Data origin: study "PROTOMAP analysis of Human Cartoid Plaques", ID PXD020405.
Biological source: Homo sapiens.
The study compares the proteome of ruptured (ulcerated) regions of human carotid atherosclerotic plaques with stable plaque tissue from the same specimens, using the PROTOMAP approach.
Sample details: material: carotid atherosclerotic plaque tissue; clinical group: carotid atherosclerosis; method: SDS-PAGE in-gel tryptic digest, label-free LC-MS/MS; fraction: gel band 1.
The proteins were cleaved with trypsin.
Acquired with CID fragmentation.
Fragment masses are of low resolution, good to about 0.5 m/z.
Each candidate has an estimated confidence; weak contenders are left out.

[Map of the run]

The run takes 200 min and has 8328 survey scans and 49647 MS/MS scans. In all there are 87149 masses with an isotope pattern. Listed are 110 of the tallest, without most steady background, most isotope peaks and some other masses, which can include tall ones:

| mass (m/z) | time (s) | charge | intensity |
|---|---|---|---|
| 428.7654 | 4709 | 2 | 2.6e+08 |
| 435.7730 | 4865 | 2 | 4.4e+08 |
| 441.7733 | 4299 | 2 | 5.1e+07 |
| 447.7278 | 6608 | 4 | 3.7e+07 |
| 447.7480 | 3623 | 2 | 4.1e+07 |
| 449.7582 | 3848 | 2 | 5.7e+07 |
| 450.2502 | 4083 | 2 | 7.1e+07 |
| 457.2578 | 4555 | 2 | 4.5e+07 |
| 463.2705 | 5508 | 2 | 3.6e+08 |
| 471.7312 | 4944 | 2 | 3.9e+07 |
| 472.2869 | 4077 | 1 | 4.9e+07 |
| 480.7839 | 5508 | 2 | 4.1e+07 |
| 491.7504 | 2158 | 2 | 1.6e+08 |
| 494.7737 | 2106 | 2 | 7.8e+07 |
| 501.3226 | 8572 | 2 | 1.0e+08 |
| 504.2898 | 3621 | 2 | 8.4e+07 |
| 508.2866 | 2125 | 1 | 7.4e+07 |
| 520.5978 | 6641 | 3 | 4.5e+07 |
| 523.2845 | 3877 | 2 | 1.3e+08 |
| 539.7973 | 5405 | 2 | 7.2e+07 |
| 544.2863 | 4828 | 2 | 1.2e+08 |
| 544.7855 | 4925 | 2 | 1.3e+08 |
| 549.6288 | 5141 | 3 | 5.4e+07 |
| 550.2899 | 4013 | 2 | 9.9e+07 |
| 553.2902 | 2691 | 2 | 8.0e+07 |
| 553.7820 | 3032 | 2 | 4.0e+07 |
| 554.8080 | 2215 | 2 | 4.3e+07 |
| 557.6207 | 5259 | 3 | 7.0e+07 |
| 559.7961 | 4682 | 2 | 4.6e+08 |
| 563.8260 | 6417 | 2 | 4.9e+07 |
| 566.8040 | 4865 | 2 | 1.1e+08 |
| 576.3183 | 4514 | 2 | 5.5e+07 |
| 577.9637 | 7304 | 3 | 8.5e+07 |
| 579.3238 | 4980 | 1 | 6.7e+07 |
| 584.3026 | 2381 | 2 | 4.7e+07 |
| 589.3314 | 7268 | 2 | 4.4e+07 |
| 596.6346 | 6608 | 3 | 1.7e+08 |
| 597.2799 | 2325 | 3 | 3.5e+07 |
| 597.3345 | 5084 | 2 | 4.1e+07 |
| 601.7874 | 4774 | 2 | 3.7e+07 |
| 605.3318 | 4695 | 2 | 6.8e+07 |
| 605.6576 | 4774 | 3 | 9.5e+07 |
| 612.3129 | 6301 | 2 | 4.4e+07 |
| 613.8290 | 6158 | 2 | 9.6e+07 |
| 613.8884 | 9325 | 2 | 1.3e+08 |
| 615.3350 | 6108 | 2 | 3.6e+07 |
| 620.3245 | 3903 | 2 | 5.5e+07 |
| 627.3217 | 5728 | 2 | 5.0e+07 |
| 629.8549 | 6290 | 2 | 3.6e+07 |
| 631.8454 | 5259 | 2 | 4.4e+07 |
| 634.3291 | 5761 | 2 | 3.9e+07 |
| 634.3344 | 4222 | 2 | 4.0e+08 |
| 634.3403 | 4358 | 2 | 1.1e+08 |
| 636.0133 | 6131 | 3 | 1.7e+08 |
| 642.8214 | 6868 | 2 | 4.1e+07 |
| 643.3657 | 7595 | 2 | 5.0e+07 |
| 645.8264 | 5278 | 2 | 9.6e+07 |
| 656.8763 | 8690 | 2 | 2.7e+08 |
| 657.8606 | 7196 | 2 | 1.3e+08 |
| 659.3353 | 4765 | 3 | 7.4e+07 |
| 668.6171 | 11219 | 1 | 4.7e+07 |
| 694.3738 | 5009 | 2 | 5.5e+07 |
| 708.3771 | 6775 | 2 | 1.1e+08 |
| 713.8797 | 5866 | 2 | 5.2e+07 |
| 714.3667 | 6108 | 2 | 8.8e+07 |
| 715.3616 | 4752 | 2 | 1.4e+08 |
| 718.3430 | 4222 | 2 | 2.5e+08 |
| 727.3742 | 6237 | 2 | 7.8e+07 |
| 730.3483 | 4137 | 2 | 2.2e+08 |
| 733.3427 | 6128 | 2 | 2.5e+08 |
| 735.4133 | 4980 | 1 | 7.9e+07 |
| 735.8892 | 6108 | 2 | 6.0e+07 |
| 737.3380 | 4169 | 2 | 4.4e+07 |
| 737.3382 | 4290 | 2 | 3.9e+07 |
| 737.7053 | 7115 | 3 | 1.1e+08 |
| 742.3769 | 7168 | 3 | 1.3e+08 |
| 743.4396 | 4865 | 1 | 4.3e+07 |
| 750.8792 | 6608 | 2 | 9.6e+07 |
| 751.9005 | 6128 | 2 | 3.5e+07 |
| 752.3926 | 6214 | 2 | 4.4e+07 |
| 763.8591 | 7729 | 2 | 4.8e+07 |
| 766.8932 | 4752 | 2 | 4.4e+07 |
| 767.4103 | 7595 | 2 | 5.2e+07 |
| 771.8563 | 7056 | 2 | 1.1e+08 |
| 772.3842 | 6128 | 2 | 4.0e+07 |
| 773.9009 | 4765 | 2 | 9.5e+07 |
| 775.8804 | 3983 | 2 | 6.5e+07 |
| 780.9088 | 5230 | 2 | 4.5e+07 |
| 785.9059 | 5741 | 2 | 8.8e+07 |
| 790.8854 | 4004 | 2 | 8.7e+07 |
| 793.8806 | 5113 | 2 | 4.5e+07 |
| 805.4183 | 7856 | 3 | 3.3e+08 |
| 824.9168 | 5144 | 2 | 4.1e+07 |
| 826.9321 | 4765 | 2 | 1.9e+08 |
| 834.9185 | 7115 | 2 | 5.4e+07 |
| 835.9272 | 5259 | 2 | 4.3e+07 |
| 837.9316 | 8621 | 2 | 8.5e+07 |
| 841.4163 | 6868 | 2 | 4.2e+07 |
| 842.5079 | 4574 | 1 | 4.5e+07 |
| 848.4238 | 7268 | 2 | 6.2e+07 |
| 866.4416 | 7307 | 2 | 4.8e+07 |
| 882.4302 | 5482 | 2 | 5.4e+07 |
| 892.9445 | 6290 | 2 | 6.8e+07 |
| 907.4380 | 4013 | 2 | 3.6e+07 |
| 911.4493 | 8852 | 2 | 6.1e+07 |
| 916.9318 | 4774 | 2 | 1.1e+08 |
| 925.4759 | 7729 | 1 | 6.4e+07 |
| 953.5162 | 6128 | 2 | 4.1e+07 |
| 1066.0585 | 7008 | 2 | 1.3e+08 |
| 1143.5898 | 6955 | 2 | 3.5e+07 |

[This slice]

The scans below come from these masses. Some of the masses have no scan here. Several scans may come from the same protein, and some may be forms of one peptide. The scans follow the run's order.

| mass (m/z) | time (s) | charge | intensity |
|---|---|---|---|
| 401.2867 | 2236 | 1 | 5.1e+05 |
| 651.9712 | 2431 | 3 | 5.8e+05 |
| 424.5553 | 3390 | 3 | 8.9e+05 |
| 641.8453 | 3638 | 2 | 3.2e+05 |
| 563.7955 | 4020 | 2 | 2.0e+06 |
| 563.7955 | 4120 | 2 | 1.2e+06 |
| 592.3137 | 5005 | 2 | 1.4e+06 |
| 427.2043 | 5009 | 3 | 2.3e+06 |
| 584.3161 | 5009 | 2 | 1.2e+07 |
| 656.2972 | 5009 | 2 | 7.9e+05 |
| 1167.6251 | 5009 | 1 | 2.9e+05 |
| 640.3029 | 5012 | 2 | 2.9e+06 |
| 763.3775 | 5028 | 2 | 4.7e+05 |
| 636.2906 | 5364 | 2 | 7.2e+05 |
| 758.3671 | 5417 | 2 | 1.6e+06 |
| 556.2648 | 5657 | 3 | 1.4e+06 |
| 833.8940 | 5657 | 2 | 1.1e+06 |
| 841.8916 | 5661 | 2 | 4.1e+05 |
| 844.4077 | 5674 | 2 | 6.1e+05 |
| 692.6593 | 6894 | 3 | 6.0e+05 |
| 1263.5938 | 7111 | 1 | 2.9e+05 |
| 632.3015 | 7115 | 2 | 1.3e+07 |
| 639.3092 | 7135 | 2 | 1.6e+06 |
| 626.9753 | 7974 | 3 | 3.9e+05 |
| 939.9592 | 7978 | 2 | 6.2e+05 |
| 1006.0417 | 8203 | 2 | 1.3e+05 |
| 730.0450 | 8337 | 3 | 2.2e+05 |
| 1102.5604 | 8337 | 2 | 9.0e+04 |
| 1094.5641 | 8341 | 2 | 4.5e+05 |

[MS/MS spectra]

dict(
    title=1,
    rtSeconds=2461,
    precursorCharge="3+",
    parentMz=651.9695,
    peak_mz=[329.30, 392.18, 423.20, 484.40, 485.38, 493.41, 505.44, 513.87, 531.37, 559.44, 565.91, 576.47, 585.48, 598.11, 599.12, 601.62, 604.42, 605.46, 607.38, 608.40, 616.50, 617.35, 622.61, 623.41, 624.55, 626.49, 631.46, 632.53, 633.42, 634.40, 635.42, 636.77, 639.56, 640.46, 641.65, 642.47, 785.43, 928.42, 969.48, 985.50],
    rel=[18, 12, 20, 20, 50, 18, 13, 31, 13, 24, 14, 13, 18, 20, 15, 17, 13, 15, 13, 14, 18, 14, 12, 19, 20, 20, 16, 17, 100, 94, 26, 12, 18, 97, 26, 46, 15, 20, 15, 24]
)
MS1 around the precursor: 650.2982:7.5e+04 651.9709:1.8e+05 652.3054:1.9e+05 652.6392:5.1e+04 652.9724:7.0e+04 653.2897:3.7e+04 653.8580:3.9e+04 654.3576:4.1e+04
Interpreted peaks: y3 = 392.18; b11-H2O++ = 484.40; b11++ = 493.41; b6 = 576.47; b13++ = 608.40; y5 = 640.46; y5 iso1 = 641.65; b10 = 928.42; y8 = 969.48; b11 = 985.50
ID: YRAGAGPSPAGDDVTFPEF (favoured)
From: Carbohydrate sulfotransferase 14 (CHST14, Q8NCH0), if the peptide is right

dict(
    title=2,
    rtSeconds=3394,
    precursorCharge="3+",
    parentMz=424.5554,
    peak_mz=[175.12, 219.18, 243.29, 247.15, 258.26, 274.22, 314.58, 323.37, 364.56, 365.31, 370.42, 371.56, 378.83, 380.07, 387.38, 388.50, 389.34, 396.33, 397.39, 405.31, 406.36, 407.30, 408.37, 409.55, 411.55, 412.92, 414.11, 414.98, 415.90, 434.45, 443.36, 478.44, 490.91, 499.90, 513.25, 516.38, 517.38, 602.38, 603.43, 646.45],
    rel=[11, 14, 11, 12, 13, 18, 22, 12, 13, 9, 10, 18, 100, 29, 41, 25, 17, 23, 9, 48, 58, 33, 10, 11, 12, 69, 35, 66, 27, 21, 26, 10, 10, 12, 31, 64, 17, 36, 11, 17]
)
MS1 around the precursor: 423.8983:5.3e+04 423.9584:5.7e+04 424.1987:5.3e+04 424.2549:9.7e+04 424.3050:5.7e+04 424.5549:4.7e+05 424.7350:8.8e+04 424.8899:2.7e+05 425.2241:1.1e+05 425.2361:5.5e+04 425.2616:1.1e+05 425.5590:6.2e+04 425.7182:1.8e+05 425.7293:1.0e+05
Interpreted peaks: y1 = 175.12; b2 or b4++ = 258.26; b6++ = 378.83; b3 = 387.38; y7++ = 443.36; y4 = 516.38; y4 iso1 = 517.38
ID: QEEQLQRQGR (favoured)
From: Galactosylgalactosylxylosylprotein 3-beta-glucuronosyltransferase 3 (B3GAT3, O94766), if the peptide is right

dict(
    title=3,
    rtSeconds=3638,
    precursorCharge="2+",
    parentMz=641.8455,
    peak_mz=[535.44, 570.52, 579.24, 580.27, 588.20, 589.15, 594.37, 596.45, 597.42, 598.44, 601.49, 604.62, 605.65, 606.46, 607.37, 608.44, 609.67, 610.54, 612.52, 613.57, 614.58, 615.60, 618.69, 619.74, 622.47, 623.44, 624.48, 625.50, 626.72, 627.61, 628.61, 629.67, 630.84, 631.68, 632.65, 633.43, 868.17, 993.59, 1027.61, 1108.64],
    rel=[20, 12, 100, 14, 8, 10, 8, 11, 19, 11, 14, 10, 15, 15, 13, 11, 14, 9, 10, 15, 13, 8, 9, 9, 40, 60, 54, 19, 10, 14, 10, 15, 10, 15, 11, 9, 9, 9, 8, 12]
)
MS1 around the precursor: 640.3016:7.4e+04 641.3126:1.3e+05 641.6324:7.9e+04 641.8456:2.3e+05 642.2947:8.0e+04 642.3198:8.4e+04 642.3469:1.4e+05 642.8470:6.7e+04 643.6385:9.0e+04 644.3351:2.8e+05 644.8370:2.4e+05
Interpreted peaks: y5 = 588.20; b6 = 594.37; b10 = 993.59; y10 = 1027.61; b11 = 1108.64
ID: RVPGSPTNLAN[+0.9840]R (uncertain)
From: Basement membrane-specific heparan sulfate proteoglycan core protein (HSPG2, P98160), if the peptide is right

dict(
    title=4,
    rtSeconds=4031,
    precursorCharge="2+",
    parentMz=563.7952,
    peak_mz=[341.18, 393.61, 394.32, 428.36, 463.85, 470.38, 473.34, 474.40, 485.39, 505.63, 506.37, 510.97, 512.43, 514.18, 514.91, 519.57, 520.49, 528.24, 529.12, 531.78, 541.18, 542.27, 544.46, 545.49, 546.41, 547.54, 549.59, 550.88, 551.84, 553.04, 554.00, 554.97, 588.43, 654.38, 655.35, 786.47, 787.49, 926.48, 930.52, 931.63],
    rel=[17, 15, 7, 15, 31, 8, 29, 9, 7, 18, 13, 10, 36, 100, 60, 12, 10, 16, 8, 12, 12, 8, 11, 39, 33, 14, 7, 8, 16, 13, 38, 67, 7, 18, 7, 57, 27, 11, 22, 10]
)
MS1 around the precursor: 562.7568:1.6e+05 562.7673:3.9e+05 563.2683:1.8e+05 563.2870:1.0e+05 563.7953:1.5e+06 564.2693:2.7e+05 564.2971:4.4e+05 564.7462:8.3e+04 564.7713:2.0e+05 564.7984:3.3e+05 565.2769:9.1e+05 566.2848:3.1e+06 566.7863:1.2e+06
Interpreted peaks: b4 = 341.18; y4 = 473.34; y4 iso1 = 474.40; y10++ = 514.18; precursor-H2O++ = 554.97; y5 = 588.43; b7 = 654.38; b7 iso1 = 655.35; y7 = 786.47; y7 iso1 = 787.49; y9 = 930.52; y9 iso1 = 931.63
ID: VPGSPTN[+0.9840]LANR (probable) / VPGSPTNLAN[+0.9840]R (outside chance)
The site of the modification is ambiguous.
From: Basement membrane-specific heparan sulfate proteoglycan core protein (HSPG2, P98160)

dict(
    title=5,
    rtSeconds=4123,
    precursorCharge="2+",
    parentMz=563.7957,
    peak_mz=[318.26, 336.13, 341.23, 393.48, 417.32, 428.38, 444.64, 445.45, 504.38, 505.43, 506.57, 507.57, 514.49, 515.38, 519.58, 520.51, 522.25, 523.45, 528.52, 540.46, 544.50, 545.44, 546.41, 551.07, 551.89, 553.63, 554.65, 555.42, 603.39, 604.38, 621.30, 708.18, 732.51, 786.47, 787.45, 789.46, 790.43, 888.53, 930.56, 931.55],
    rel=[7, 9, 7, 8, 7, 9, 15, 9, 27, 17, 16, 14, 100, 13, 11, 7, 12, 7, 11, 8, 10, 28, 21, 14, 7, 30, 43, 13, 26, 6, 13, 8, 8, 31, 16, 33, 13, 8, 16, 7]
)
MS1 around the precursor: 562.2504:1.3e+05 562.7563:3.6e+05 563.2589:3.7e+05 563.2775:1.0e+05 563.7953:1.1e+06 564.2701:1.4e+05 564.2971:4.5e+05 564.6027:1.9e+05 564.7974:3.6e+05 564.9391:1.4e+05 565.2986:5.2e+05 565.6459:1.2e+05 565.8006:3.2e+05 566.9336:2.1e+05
Interpreted peaks: b4 = 341.23; y10++ = 514.49; precursor-H2O++ = 554.65; y7 = 786.47; y7 iso1 = 787.45; y9 = 930.56; y9 iso1 = 931.55
ID: VPGSPTN[+0.9840]LANR (outside chance) / VPGSPTNLAN[+0.9840]R (outside chance)
The site of the modification is ambiguous.
From: Basement membrane-specific heparan sulfate proteoglycan core protein (HSPG2, P98160), if the peptide is right

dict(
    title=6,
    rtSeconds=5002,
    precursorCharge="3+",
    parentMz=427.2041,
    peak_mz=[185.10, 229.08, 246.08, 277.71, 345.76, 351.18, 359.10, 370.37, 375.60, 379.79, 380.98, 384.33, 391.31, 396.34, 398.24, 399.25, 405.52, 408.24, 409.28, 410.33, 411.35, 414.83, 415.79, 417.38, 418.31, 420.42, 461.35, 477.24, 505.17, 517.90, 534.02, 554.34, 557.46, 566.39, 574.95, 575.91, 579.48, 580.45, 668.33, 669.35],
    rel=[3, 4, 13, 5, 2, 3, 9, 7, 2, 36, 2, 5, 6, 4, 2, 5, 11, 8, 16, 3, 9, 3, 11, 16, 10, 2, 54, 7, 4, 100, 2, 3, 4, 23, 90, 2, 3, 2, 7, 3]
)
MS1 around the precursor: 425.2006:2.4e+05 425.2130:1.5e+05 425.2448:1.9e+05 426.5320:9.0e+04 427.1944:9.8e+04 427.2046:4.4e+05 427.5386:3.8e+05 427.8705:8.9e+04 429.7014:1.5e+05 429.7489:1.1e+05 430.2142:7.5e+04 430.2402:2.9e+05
Interpreted peaks: b2 = 246.08; y5++ = 277.71; y6++ = 351.18; b3 = 359.10; y7++ = 379.79; y4-H2O = 399.25; y4 = 417.38; y8++ = 461.35; b4-NH3 = 505.17; y9++ = 517.90; y5 = 554.34; y10++ = 574.95
ID: MNLYGFHGGQR (secure)
From: Tenascin-X (TNXB, P22105)

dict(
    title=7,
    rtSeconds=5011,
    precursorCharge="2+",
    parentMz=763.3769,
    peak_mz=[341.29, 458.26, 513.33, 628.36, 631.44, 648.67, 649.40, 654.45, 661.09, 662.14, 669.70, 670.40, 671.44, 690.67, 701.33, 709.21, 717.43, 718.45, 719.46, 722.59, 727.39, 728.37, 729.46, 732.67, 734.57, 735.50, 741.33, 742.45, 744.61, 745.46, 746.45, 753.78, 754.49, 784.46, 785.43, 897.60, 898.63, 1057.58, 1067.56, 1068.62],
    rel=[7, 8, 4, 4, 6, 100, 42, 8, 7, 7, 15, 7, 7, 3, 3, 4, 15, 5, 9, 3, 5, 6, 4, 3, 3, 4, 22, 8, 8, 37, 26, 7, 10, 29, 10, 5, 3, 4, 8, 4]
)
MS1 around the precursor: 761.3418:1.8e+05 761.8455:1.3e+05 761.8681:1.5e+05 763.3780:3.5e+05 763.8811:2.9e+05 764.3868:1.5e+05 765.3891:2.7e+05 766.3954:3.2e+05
Interpreted peaks: y4 = 458.26; b6 = 628.36; y12++ = 648.67; y6-NH3 = 670.40; b7 = 741.33; b7 iso1 = 742.45; y7 = 784.46; y7 iso1 = 785.43; y8 = 897.60; y8 iso1 = 898.63; y9 = 1057.58; b10 = 1067.56; b10 iso1 = 1068.62
ID: VEPAAC[+57.0215]IPTQPDAR isolated at M+1 (favoured)
From: Polycystin-1 (PKD1, P98161), if the peptide is right

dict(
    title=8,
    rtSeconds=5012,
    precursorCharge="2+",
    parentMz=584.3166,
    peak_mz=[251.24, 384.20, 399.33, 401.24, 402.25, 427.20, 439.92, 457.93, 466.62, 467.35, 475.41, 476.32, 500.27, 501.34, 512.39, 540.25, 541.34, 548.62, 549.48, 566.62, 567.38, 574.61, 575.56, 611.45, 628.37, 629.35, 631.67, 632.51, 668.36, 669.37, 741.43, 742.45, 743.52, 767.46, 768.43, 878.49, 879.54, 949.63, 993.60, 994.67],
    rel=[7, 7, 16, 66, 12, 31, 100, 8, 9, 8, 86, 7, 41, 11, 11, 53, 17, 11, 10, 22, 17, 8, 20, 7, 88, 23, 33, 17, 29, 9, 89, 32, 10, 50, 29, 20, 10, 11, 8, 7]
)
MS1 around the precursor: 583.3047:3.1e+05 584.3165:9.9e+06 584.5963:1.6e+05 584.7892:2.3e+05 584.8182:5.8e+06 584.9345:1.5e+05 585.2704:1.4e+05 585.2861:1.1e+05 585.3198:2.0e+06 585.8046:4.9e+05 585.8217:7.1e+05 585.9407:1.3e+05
Interpreted peaks: y3-NH3 = 384.20; y3 = 401.24; y3 iso1 = 402.25; b4 = 427.20; y7++ = 439.92; y8++ = 475.41; y4 = 500.27; y4 iso1 = 501.34; b5 = 540.25; b5 iso1 = 541.34; precursor-H2O++ = 575.56; y5-NH3 = 611.45; y5 = 628.37; y5 iso1 = 629.35; b6 = 668.36; b6 iso1 = 669.37; y6 = 741.43; y6 iso1 = 742.45; b7 = 767.46; b7 iso1 = 768.43; y7 = 878.49; y7 iso1 = 879.54; y8 = 949.63; b9 = 993.60
ID: AFAHLQVPER (secure)
From: Basement membrane-specific heparan sulfate proteoglycan core protein (HSPG2, P98160)

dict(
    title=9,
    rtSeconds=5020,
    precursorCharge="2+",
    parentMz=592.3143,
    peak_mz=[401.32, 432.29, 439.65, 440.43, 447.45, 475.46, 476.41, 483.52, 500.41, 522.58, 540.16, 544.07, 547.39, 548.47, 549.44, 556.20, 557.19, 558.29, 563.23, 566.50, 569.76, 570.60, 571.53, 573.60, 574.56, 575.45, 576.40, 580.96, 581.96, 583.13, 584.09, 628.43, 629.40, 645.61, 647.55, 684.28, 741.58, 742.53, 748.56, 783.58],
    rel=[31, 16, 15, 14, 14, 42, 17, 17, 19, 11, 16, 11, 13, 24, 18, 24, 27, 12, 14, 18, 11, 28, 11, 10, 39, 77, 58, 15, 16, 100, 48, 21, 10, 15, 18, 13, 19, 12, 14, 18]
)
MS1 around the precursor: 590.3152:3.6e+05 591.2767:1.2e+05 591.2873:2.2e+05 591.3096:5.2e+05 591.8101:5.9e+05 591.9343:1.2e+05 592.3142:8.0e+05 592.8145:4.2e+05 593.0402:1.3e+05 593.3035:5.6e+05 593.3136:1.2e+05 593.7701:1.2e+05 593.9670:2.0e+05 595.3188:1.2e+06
Relative to scan 8, this peptide measures about 16.00 Da heavier. Shared peaks include that scan's y3, y4, y5 and y6. Moved by the same mass, divided by the ion's charge: scan 8's b7 to 783.58, y8++ to 483.52.
Interpreted peaks: y3 = 401.32; y8++ = 483.52; y4 = 500.41; precursor-H2O++ = 583.13; y5 = 628.43; y5 iso1 = 629.40; y6 = 741.58; y6 iso1 = 742.53; b7 = 783.58
ID: AFAH[+15.9949]LQVPER (favoured)
From: Basement membrane-specific heparan sulfate proteoglycan core protein (HSPG2, P98160), if the peptide is right

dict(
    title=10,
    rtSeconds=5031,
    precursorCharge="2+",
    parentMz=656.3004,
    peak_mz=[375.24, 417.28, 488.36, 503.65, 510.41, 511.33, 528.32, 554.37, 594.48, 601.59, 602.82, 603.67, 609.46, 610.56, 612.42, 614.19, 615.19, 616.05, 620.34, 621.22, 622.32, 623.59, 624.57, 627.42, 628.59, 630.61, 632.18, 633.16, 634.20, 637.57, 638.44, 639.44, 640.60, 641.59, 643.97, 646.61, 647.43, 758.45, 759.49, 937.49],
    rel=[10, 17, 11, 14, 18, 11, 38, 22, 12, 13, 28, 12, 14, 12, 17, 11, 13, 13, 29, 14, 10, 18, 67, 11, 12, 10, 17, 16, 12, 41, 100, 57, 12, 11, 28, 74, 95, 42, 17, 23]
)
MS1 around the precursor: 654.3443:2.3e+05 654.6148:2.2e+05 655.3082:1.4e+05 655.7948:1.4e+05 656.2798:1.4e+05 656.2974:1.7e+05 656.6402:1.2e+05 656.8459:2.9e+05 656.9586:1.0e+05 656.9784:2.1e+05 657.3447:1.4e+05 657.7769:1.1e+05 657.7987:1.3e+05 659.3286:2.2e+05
Interpreted peaks: nothing assigned
ID: no reliable match

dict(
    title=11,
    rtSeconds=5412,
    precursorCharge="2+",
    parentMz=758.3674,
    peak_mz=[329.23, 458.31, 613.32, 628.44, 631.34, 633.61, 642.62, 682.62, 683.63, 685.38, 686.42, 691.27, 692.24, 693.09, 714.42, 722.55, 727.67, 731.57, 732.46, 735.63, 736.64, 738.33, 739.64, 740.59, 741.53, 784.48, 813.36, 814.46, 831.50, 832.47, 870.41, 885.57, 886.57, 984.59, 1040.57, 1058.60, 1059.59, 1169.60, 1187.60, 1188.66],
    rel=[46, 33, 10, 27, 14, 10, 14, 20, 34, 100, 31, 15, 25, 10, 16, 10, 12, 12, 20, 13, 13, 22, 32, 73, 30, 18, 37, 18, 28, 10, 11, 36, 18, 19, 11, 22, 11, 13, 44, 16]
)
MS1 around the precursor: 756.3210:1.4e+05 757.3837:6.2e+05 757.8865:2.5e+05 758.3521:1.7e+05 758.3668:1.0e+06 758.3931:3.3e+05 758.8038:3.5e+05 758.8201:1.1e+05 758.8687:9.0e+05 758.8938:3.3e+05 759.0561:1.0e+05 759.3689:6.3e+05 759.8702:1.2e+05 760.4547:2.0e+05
Interpreted peaks: y3 = 329.23; y4 = 458.31; b6-H2O = 613.32; y6 = 628.44; b6 = 631.34; y7 = 685.38; y7 iso1 = 686.42; b7-H2O = 714.42; b7 = 732.46; y8 = 784.48; b8-H2O = 813.36; b8-H2O iso1 = 814.46; b8 = 831.50; b8 iso1 = 832.47; b9-H2O = 870.41; y9 = 885.57; y9 iso1 = 886.57; y10 = 984.59; b11-H2O = 1040.57; b11 = 1058.60; b11 iso1 = 1059.59; b12-H2O = 1169.60; b12 = 1187.60; b12 iso1 = 1188.66
ID: GEESEVTVGGLEPGR (secure)
From: Tenascin-X (TNXB, P22105)

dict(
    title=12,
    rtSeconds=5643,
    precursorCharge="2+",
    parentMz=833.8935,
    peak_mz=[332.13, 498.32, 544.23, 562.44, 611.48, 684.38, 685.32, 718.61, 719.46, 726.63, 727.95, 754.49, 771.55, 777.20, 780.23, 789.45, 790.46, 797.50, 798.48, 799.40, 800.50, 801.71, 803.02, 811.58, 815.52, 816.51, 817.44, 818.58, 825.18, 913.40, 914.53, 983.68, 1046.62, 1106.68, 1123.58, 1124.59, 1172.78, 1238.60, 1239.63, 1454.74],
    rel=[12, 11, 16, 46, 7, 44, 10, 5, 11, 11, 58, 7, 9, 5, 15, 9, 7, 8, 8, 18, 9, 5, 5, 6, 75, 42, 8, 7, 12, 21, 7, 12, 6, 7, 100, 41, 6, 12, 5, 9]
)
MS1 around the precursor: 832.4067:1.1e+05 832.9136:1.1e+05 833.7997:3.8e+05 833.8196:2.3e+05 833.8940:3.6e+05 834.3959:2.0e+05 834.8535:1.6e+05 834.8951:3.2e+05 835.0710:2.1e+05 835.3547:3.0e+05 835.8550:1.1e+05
Interpreted peaks: y3 = 498.32; b5 = 544.23; y9++ = 562.44; y5 = 684.38; y5 iso1 = 685.32; y12++ = 727.95; b7 = 754.49; y6 = 799.40; y6 iso1 = 800.50; precursor-H2O++ = 825.18; y7 = 913.40; y7 iso1 = 914.53; b9 = 983.68; y9-NH3 = 1106.68; y9 = 1123.58; y9 iso1 = 1124.59; y10 = 1238.60; y10 iso1 = 1239.63; y12 = 1454.74
ID: LVSEDPINDGEWHR (secure)
From: Basement membrane-specific heparan sulfate proteoglycan core protein (HSPG2, P98160)

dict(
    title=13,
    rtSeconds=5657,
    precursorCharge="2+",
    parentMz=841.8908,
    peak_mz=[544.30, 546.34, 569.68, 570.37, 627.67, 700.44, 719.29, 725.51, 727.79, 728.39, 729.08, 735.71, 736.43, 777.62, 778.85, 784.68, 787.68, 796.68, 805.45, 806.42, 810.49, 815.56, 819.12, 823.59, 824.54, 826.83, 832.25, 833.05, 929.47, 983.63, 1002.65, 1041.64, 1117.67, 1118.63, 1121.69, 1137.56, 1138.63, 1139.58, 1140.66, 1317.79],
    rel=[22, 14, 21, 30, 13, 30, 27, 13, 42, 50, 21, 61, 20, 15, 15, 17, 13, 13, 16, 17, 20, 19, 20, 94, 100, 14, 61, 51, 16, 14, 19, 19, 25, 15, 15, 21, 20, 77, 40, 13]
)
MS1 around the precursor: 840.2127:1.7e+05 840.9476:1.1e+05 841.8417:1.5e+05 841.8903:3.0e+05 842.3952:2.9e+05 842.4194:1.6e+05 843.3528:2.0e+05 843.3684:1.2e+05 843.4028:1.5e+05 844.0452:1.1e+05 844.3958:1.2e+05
Interpreted peaks: b5 = 544.30; y9++ = 570.37; y5 = 700.44; y12++ = 735.71; b7-H2O = 736.43; y6 = 815.56; y7 = 929.47; b9 = 983.63; y9 = 1139.58; y9 iso1 = 1140.66
ID: LVSEDPINDGEW[+15.9949]HR (outside chance) / LVSEDPINDGEWH[+15.9949]R (outside chance)
The site of the modification is ambiguous.
From: Basement membrane-specific heparan sulfate proteoglycan core protein (HSPG2, P98160), if the peptide is right

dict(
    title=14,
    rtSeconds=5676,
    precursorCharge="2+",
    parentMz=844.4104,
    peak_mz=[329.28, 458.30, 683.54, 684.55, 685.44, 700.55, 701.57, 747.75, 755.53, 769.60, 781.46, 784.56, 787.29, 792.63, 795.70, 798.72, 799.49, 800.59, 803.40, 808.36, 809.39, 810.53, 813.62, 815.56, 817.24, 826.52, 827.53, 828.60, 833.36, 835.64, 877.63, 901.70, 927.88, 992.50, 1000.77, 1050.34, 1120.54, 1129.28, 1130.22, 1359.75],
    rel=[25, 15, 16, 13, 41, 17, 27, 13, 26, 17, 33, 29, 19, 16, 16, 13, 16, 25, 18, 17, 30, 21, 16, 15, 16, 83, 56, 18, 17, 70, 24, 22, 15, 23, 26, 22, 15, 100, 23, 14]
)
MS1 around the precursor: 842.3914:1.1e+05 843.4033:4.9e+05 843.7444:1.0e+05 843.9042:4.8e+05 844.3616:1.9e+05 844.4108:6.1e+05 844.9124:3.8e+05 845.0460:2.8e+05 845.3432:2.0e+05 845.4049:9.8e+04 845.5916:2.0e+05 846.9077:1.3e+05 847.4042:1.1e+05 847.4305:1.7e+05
Interpreted peaks: nothing assigned
ID: unknown

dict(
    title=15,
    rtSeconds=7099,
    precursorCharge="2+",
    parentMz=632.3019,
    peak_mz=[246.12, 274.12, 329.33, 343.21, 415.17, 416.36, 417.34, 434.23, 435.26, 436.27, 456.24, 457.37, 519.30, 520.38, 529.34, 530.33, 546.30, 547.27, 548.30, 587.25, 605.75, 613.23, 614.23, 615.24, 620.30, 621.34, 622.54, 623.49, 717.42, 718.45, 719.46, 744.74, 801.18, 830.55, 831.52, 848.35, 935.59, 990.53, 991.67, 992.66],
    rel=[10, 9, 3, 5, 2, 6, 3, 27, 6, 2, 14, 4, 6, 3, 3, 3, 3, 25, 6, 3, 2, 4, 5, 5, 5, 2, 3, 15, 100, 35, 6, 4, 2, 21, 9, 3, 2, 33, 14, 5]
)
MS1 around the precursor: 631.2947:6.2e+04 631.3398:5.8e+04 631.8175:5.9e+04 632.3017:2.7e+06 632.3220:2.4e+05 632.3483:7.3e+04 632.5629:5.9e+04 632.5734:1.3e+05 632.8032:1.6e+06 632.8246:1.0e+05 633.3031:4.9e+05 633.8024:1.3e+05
Interpreted peaks: a2 = 246.12; b2 = 274.12; y3 = 329.33; y4 = 416.36; b3 = 434.23; b3 iso1 = 435.26; a4 = 519.30; b4-H2O = 529.34; y5-NH3 = 546.30; b4 = 547.27; b4 iso1 = 548.30; y6 = 620.30; y6 iso1 = 621.34; precursor-H2O++ = 623.49; y7 = 717.42; y7 iso1 = 718.45; y8 = 830.55; y8 iso1 = 831.52; b7 = 848.35; b8 = 935.59; y9 = 990.53; y9 iso1 = 991.67
ID: C[+57.0215]LC[+57.0215]LPGFSGPR (secure)
From: Basement membrane-specific heparan sulfate proteoglycan core protein (HSPG2, P98160)

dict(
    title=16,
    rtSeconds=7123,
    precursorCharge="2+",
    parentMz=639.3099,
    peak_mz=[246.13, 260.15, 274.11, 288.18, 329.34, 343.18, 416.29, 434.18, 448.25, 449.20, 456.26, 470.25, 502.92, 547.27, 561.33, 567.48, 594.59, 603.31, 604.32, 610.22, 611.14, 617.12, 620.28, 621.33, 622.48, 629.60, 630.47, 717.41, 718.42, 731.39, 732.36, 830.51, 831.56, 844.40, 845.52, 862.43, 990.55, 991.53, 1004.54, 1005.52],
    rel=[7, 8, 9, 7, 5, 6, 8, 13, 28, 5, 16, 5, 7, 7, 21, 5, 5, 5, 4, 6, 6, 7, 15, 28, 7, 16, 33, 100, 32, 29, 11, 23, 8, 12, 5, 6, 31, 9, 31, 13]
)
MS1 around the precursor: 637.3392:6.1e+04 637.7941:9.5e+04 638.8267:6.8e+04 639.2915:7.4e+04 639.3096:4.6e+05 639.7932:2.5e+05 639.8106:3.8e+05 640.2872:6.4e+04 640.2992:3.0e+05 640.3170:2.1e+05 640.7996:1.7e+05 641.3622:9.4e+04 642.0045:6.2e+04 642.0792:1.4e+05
Against scan 15, this peptide measures about 14.02 Da heavier. Recurring here: that scan's b2, y3, y4, y6, y7 and y8. Shifted by that mass: that scan's b3 to 448.25, b4 to 561.33, b7 to 862.43, y9 to 1004.54.
Interpreted peaks: a2 = 246.13; b2 = 274.11; y3 = 329.34; y4 = 416.29; b3 = 448.25; b3 iso1 = 449.20; y9++ = 502.92; b4 = 561.33; y6-NH3 = 603.31; y6 = 620.28; precursor-H2O++ = 630.47; y7 = 717.41; y7 iso1 = 718.42; y8 = 830.51; y8 iso1 = 831.56; b7-H2O = 844.40; b7-H2O iso1 = 845.52; b7 = 862.43; y9 = 1004.54; y9 iso1 = 1005.52
ID: C[+57.0215]LC[+71.0371]LPGFSGPR (probable)
From: Basement membrane-specific heparan sulfate proteoglycan core protein (HSPG2, P98160)

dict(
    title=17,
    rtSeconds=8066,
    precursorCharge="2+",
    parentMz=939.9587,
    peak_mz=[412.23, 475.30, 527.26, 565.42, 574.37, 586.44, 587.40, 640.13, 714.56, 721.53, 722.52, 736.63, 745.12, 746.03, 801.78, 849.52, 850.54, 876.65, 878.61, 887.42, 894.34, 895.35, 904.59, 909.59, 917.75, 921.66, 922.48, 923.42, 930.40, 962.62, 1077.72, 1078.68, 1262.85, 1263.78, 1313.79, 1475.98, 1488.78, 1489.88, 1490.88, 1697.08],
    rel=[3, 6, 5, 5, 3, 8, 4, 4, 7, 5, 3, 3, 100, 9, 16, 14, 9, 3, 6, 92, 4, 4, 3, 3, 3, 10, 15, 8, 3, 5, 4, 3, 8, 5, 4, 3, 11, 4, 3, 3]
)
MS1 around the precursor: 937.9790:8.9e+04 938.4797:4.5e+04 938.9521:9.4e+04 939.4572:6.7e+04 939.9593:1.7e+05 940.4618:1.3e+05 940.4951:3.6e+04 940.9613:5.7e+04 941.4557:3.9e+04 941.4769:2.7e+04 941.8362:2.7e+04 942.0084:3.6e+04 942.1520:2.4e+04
Interpreted peaks: y4 = 475.30; y5 = 574.37; y6 = 721.53; y6 iso1 = 722.52; y14-H2O++ = 736.63; y14++ = 745.12; y15++ = 801.78; y8 = 849.52; y8 iso1 = 850.54; y9 = 962.62; y10 = 1077.72; y10 iso1 = 1078.68; b14 = 1475.98
ID: EFLPEGQ[+0.9840]DIGAFVAEQK (probable)
From: Eukaryotic translation initiation factor 4 gamma 1 (EIF4G1, Q04637)

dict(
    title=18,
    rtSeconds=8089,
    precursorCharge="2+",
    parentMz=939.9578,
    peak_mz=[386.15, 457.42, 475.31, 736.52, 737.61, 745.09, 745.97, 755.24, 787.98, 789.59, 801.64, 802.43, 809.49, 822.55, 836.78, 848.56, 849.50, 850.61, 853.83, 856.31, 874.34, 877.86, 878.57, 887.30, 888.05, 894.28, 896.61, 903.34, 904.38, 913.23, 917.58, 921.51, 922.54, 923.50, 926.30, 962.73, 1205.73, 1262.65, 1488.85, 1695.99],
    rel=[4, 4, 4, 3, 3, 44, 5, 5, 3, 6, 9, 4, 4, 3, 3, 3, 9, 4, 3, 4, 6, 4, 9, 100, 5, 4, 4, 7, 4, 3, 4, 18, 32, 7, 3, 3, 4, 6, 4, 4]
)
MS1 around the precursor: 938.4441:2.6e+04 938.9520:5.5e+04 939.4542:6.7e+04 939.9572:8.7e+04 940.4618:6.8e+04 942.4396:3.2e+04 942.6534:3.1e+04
Interpreted peaks: nothing assigned
ID: no reliable match

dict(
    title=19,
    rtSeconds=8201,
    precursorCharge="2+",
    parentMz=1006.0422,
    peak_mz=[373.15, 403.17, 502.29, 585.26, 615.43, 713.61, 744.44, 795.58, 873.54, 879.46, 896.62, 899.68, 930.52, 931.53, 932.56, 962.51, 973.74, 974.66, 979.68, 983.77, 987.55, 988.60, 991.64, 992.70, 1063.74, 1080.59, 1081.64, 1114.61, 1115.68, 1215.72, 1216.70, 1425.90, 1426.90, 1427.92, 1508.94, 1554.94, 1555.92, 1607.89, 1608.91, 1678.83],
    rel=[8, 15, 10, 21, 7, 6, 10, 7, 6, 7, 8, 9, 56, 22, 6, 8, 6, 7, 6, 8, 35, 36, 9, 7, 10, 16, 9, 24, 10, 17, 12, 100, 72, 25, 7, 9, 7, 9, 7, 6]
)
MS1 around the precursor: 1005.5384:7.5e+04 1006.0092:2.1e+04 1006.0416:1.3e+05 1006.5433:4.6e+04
Interpreted peaks: y4 = 403.17; y5 = 502.29; b5 = 585.26; y6 = 615.43; y14++ = 713.61; y7 = 744.44; b7 = 795.58; y8 = 873.54; b8-NH3 = 879.46; b8 = 896.62; y17++ = 899.68; y9 = 930.52; y9 iso1 = 931.53; b9-H2O = 991.64; b9-H2O iso1 = 992.70; b10-NH3 = 1063.74; b10 = 1080.59; b10 iso1 = 1081.64; y11 = 1114.61; y11 iso1 = 1115.68; y12 = 1215.72; y12 iso1 = 1216.70; y14 = 1425.90; y14 iso1 = 1426.90; b14 = 1508.94; y15 = 1554.94; y15 iso1 = 1555.92; b15 = 1607.89; b15 iso1 = 1608.91; b16 = 1678.83
ID: VLNEEPLTLAGEEIVAQGK isolated at M+1 (secure)
From: Polycystin-1 (PKD1, P98161)

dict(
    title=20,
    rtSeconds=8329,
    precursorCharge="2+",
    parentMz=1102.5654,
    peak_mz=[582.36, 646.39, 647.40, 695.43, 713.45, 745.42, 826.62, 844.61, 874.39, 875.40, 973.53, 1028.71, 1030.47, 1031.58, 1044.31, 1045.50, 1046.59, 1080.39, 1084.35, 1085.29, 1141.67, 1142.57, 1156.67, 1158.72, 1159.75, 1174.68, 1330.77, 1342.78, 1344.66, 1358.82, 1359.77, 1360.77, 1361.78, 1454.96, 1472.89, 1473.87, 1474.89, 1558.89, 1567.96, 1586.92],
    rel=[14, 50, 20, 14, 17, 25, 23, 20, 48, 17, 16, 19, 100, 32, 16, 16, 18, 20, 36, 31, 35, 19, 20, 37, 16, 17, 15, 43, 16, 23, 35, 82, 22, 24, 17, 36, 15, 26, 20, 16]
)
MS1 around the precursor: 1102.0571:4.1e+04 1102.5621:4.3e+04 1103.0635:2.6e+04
Interpreted peaks: y7 = 646.39; y7 iso1 = 647.40; b8-H2O = 713.45; y8 = 745.42; b9-H2O = 826.62; b9 = 844.61; y9 = 874.39; y9 iso1 = 875.40; y10 = 973.53; b10-H2O = 1028.71; y11 = 1030.47; y11 iso1 = 1031.58; b10 = 1046.59; b11-H2O = 1156.67; y12 = 1158.72; y12 iso1 = 1159.75; b11 = 1174.68; b13 = 1330.77; y13 = 1360.77; y13 iso1 = 1361.78; y14 = 1473.87; y14 iso1 = 1474.89; b15 = 1558.89; y15 = 1586.92
ID: TSTASGLLLW[+15.9949]QGVEVGEAGQGK (uncertain)
From: Basement membrane-specific heparan sulfate proteoglycan core protein (HSPG2, P98160), if the peptide is right

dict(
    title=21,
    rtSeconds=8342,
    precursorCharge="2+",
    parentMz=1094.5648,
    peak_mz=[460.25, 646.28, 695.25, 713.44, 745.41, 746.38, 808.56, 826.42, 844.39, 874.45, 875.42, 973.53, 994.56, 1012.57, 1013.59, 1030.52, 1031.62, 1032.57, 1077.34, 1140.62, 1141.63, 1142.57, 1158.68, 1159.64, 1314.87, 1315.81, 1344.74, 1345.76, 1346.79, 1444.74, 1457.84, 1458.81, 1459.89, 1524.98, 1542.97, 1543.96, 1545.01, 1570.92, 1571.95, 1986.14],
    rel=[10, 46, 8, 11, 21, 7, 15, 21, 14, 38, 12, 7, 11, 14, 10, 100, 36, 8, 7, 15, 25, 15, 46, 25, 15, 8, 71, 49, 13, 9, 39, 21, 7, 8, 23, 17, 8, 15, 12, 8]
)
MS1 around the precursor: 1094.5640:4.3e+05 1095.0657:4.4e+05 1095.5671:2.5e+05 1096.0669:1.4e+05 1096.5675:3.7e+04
Interpreted peaks: y5 = 460.25; y7 = 646.28; b8-H2O = 713.44; y8 = 745.41; y8 iso1 = 746.38; b9-H2O = 826.42; b9 = 844.39; y9 = 874.45; y9 iso1 = 875.42; y10 = 973.53; b10-H2O or y11-H2O = 1012.57; y11 or b10 = 1030.52; b11-H2O or y12-H2O = 1140.62; b11-NH3 or y12-NH3 = 1141.63; y12 = 1158.68; y12 iso1 = 1159.64; b13 = 1314.87; b13 iso1 = 1315.81; y13 = 1344.74; y13 iso1 = 1345.76; y14 = 1457.84; y14 iso1 = 1458.81; b15-H2O = 1524.98; b15 = 1542.97; b15 iso1 = 1543.96; y15 = 1570.92; y15 iso1 = 1571.95
ID: TSTASGLLLWQGVEVGEAGQGK (probable)
From: Basement membrane-specific heparan sulfate proteoglycan core protein (HSPG2, P98160)

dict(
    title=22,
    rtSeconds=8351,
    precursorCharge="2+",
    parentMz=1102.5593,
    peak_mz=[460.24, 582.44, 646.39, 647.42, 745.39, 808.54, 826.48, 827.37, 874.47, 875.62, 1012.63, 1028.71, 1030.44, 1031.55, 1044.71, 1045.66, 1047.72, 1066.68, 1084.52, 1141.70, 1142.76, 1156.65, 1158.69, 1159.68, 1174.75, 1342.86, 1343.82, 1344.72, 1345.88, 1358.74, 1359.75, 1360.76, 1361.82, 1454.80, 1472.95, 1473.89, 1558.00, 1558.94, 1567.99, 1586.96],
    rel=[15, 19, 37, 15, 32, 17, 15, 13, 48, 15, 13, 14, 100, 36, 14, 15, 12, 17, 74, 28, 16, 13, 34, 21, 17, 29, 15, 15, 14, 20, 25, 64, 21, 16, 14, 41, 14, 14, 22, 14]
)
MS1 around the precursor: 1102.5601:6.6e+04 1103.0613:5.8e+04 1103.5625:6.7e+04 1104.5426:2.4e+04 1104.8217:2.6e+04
Interpreted peaks: y5 = 460.24; y7 = 646.39; y7 iso1 = 647.42; y8 = 745.39; b9-H2O = 826.48; y9 = 874.47; y9 iso1 = 875.62; y11-H2O = 1012.63; b10-H2O = 1028.71; y11 = 1030.44; y11 iso1 = 1031.55; y12-NH3 = 1141.70; y12-NH3 iso1 = 1142.76; b11-H2O = 1156.65; y12 = 1158.69; y12 iso1 = 1159.68; b11 = 1174.75; y13 = 1360.76; y13 iso1 = 1361.82; y14 = 1473.89; y15 = 1586.96
ID: TSTASGLLLW[+15.9949]QGVEVGEAGQGK (uncertain)
From: Basement membrane-specific heparan sulfate proteoglycan core protein (HSPG2, P98160), if the peptide is right

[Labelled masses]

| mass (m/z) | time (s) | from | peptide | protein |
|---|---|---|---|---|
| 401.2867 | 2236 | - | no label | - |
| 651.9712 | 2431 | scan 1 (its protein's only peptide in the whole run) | YRAGAGPSPAGDDVTFPEF (uncertain) | CHST14, if the peptide is right (rests on one peptide) |
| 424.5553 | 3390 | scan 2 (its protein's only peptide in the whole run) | QEEQLQRQGR (uncertain) | B3GAT3, if the peptide is right (rests on one peptide) |
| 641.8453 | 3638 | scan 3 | RVPGSPTNLAN[+0.9840]R (uncertain) | HSPG2, if the peptide is right |
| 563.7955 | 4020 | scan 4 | VPGSPTN[+0.9840]LANR (site uncertain) | HSPG2 |
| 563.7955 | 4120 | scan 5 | VPGSPTN[+0.9840]LANR (only a guess) | HSPG2, if the peptide is right |
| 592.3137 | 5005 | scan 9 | AFAH[+15.9949]LQVPER (uncertain) | HSPG2, if the peptide is right |
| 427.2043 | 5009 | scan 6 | MNLYGFHGGQR | TNXB |
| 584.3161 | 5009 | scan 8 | AFAHLQVPER | HSPG2 |
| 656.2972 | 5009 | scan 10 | no label | - |
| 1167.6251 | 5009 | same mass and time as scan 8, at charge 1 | AFAHLQVPER | HSPG2 |
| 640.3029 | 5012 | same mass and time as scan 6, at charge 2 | MNLYGFHGGQR | TNXB |
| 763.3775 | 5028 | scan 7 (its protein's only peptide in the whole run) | VEPAAC[+57.0215]IPTQPDAR isolated at M+1 (uncertain) | PKD1, if the peptide is right (rests on one peptide) |
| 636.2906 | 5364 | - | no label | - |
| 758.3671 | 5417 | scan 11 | GEESEVTVGGLEPGR | TNXB |
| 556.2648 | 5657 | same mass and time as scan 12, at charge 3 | LVSEDPINDGEWHR | HSPG2 |
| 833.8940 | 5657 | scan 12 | LVSEDPINDGEWHR | HSPG2 |
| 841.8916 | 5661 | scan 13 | LVSEDPINDGEW[+15.9949]HR (only a guess) | HSPG2, if the peptide is right |
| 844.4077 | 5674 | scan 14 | no label | - |
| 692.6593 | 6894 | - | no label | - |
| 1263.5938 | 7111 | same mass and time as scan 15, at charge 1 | C[+57.0215]LC[+57.0215]LPGFSGPR | HSPG2 |
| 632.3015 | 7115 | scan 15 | C[+57.0215]LC[+57.0215]LPGFSGPR | HSPG2 |
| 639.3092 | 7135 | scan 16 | C[+57.0215]LC[+71.0371]LPGFSGPR | HSPG2 |
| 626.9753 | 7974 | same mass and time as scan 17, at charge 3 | EFLPEGQ[+0.9840]DIGAFVAEQK | EIF4G1 |
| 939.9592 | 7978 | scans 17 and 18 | EFLPEGQ[+0.9840]DIGAFVAEQK | EIF4G1 |
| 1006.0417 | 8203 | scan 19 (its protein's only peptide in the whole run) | VLNEEPLTLAGEEIVAQGK isolated at M+1 | PKD1 (rests on one peptide) |
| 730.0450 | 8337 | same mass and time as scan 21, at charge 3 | TSTASGLLLWQGVEVGEAGQGK | HSPG2 |
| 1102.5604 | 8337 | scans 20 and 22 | TSTASGLLLW[+15.9949]QGVEVGEAGQGK (only a guess) | HSPG2, if the peptide is right |
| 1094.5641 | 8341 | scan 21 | TSTASGLLLWQGVEVGEAGQGK | HSPG2 |

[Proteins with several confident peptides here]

- Scans 4, 8, 12, 15, 16 and 21: 5 peptides of Basement membrane-specific heparan sulfate proteoglycan core protein (HSPG2, P98160). These scans cover residues 3652-3661, 3709-3719, 4164-4174, 4236-4257 and 4282-4295 of its 4391 residues. Scans 3, 5, 9, 13, 20 and 22 may belong here too.
- Scans 6 and 11: 2 peptides of Tenascin-X (TNXB, P22105). These scans cover residues 2053-2063 and 2143-2157 of its 4244 residues.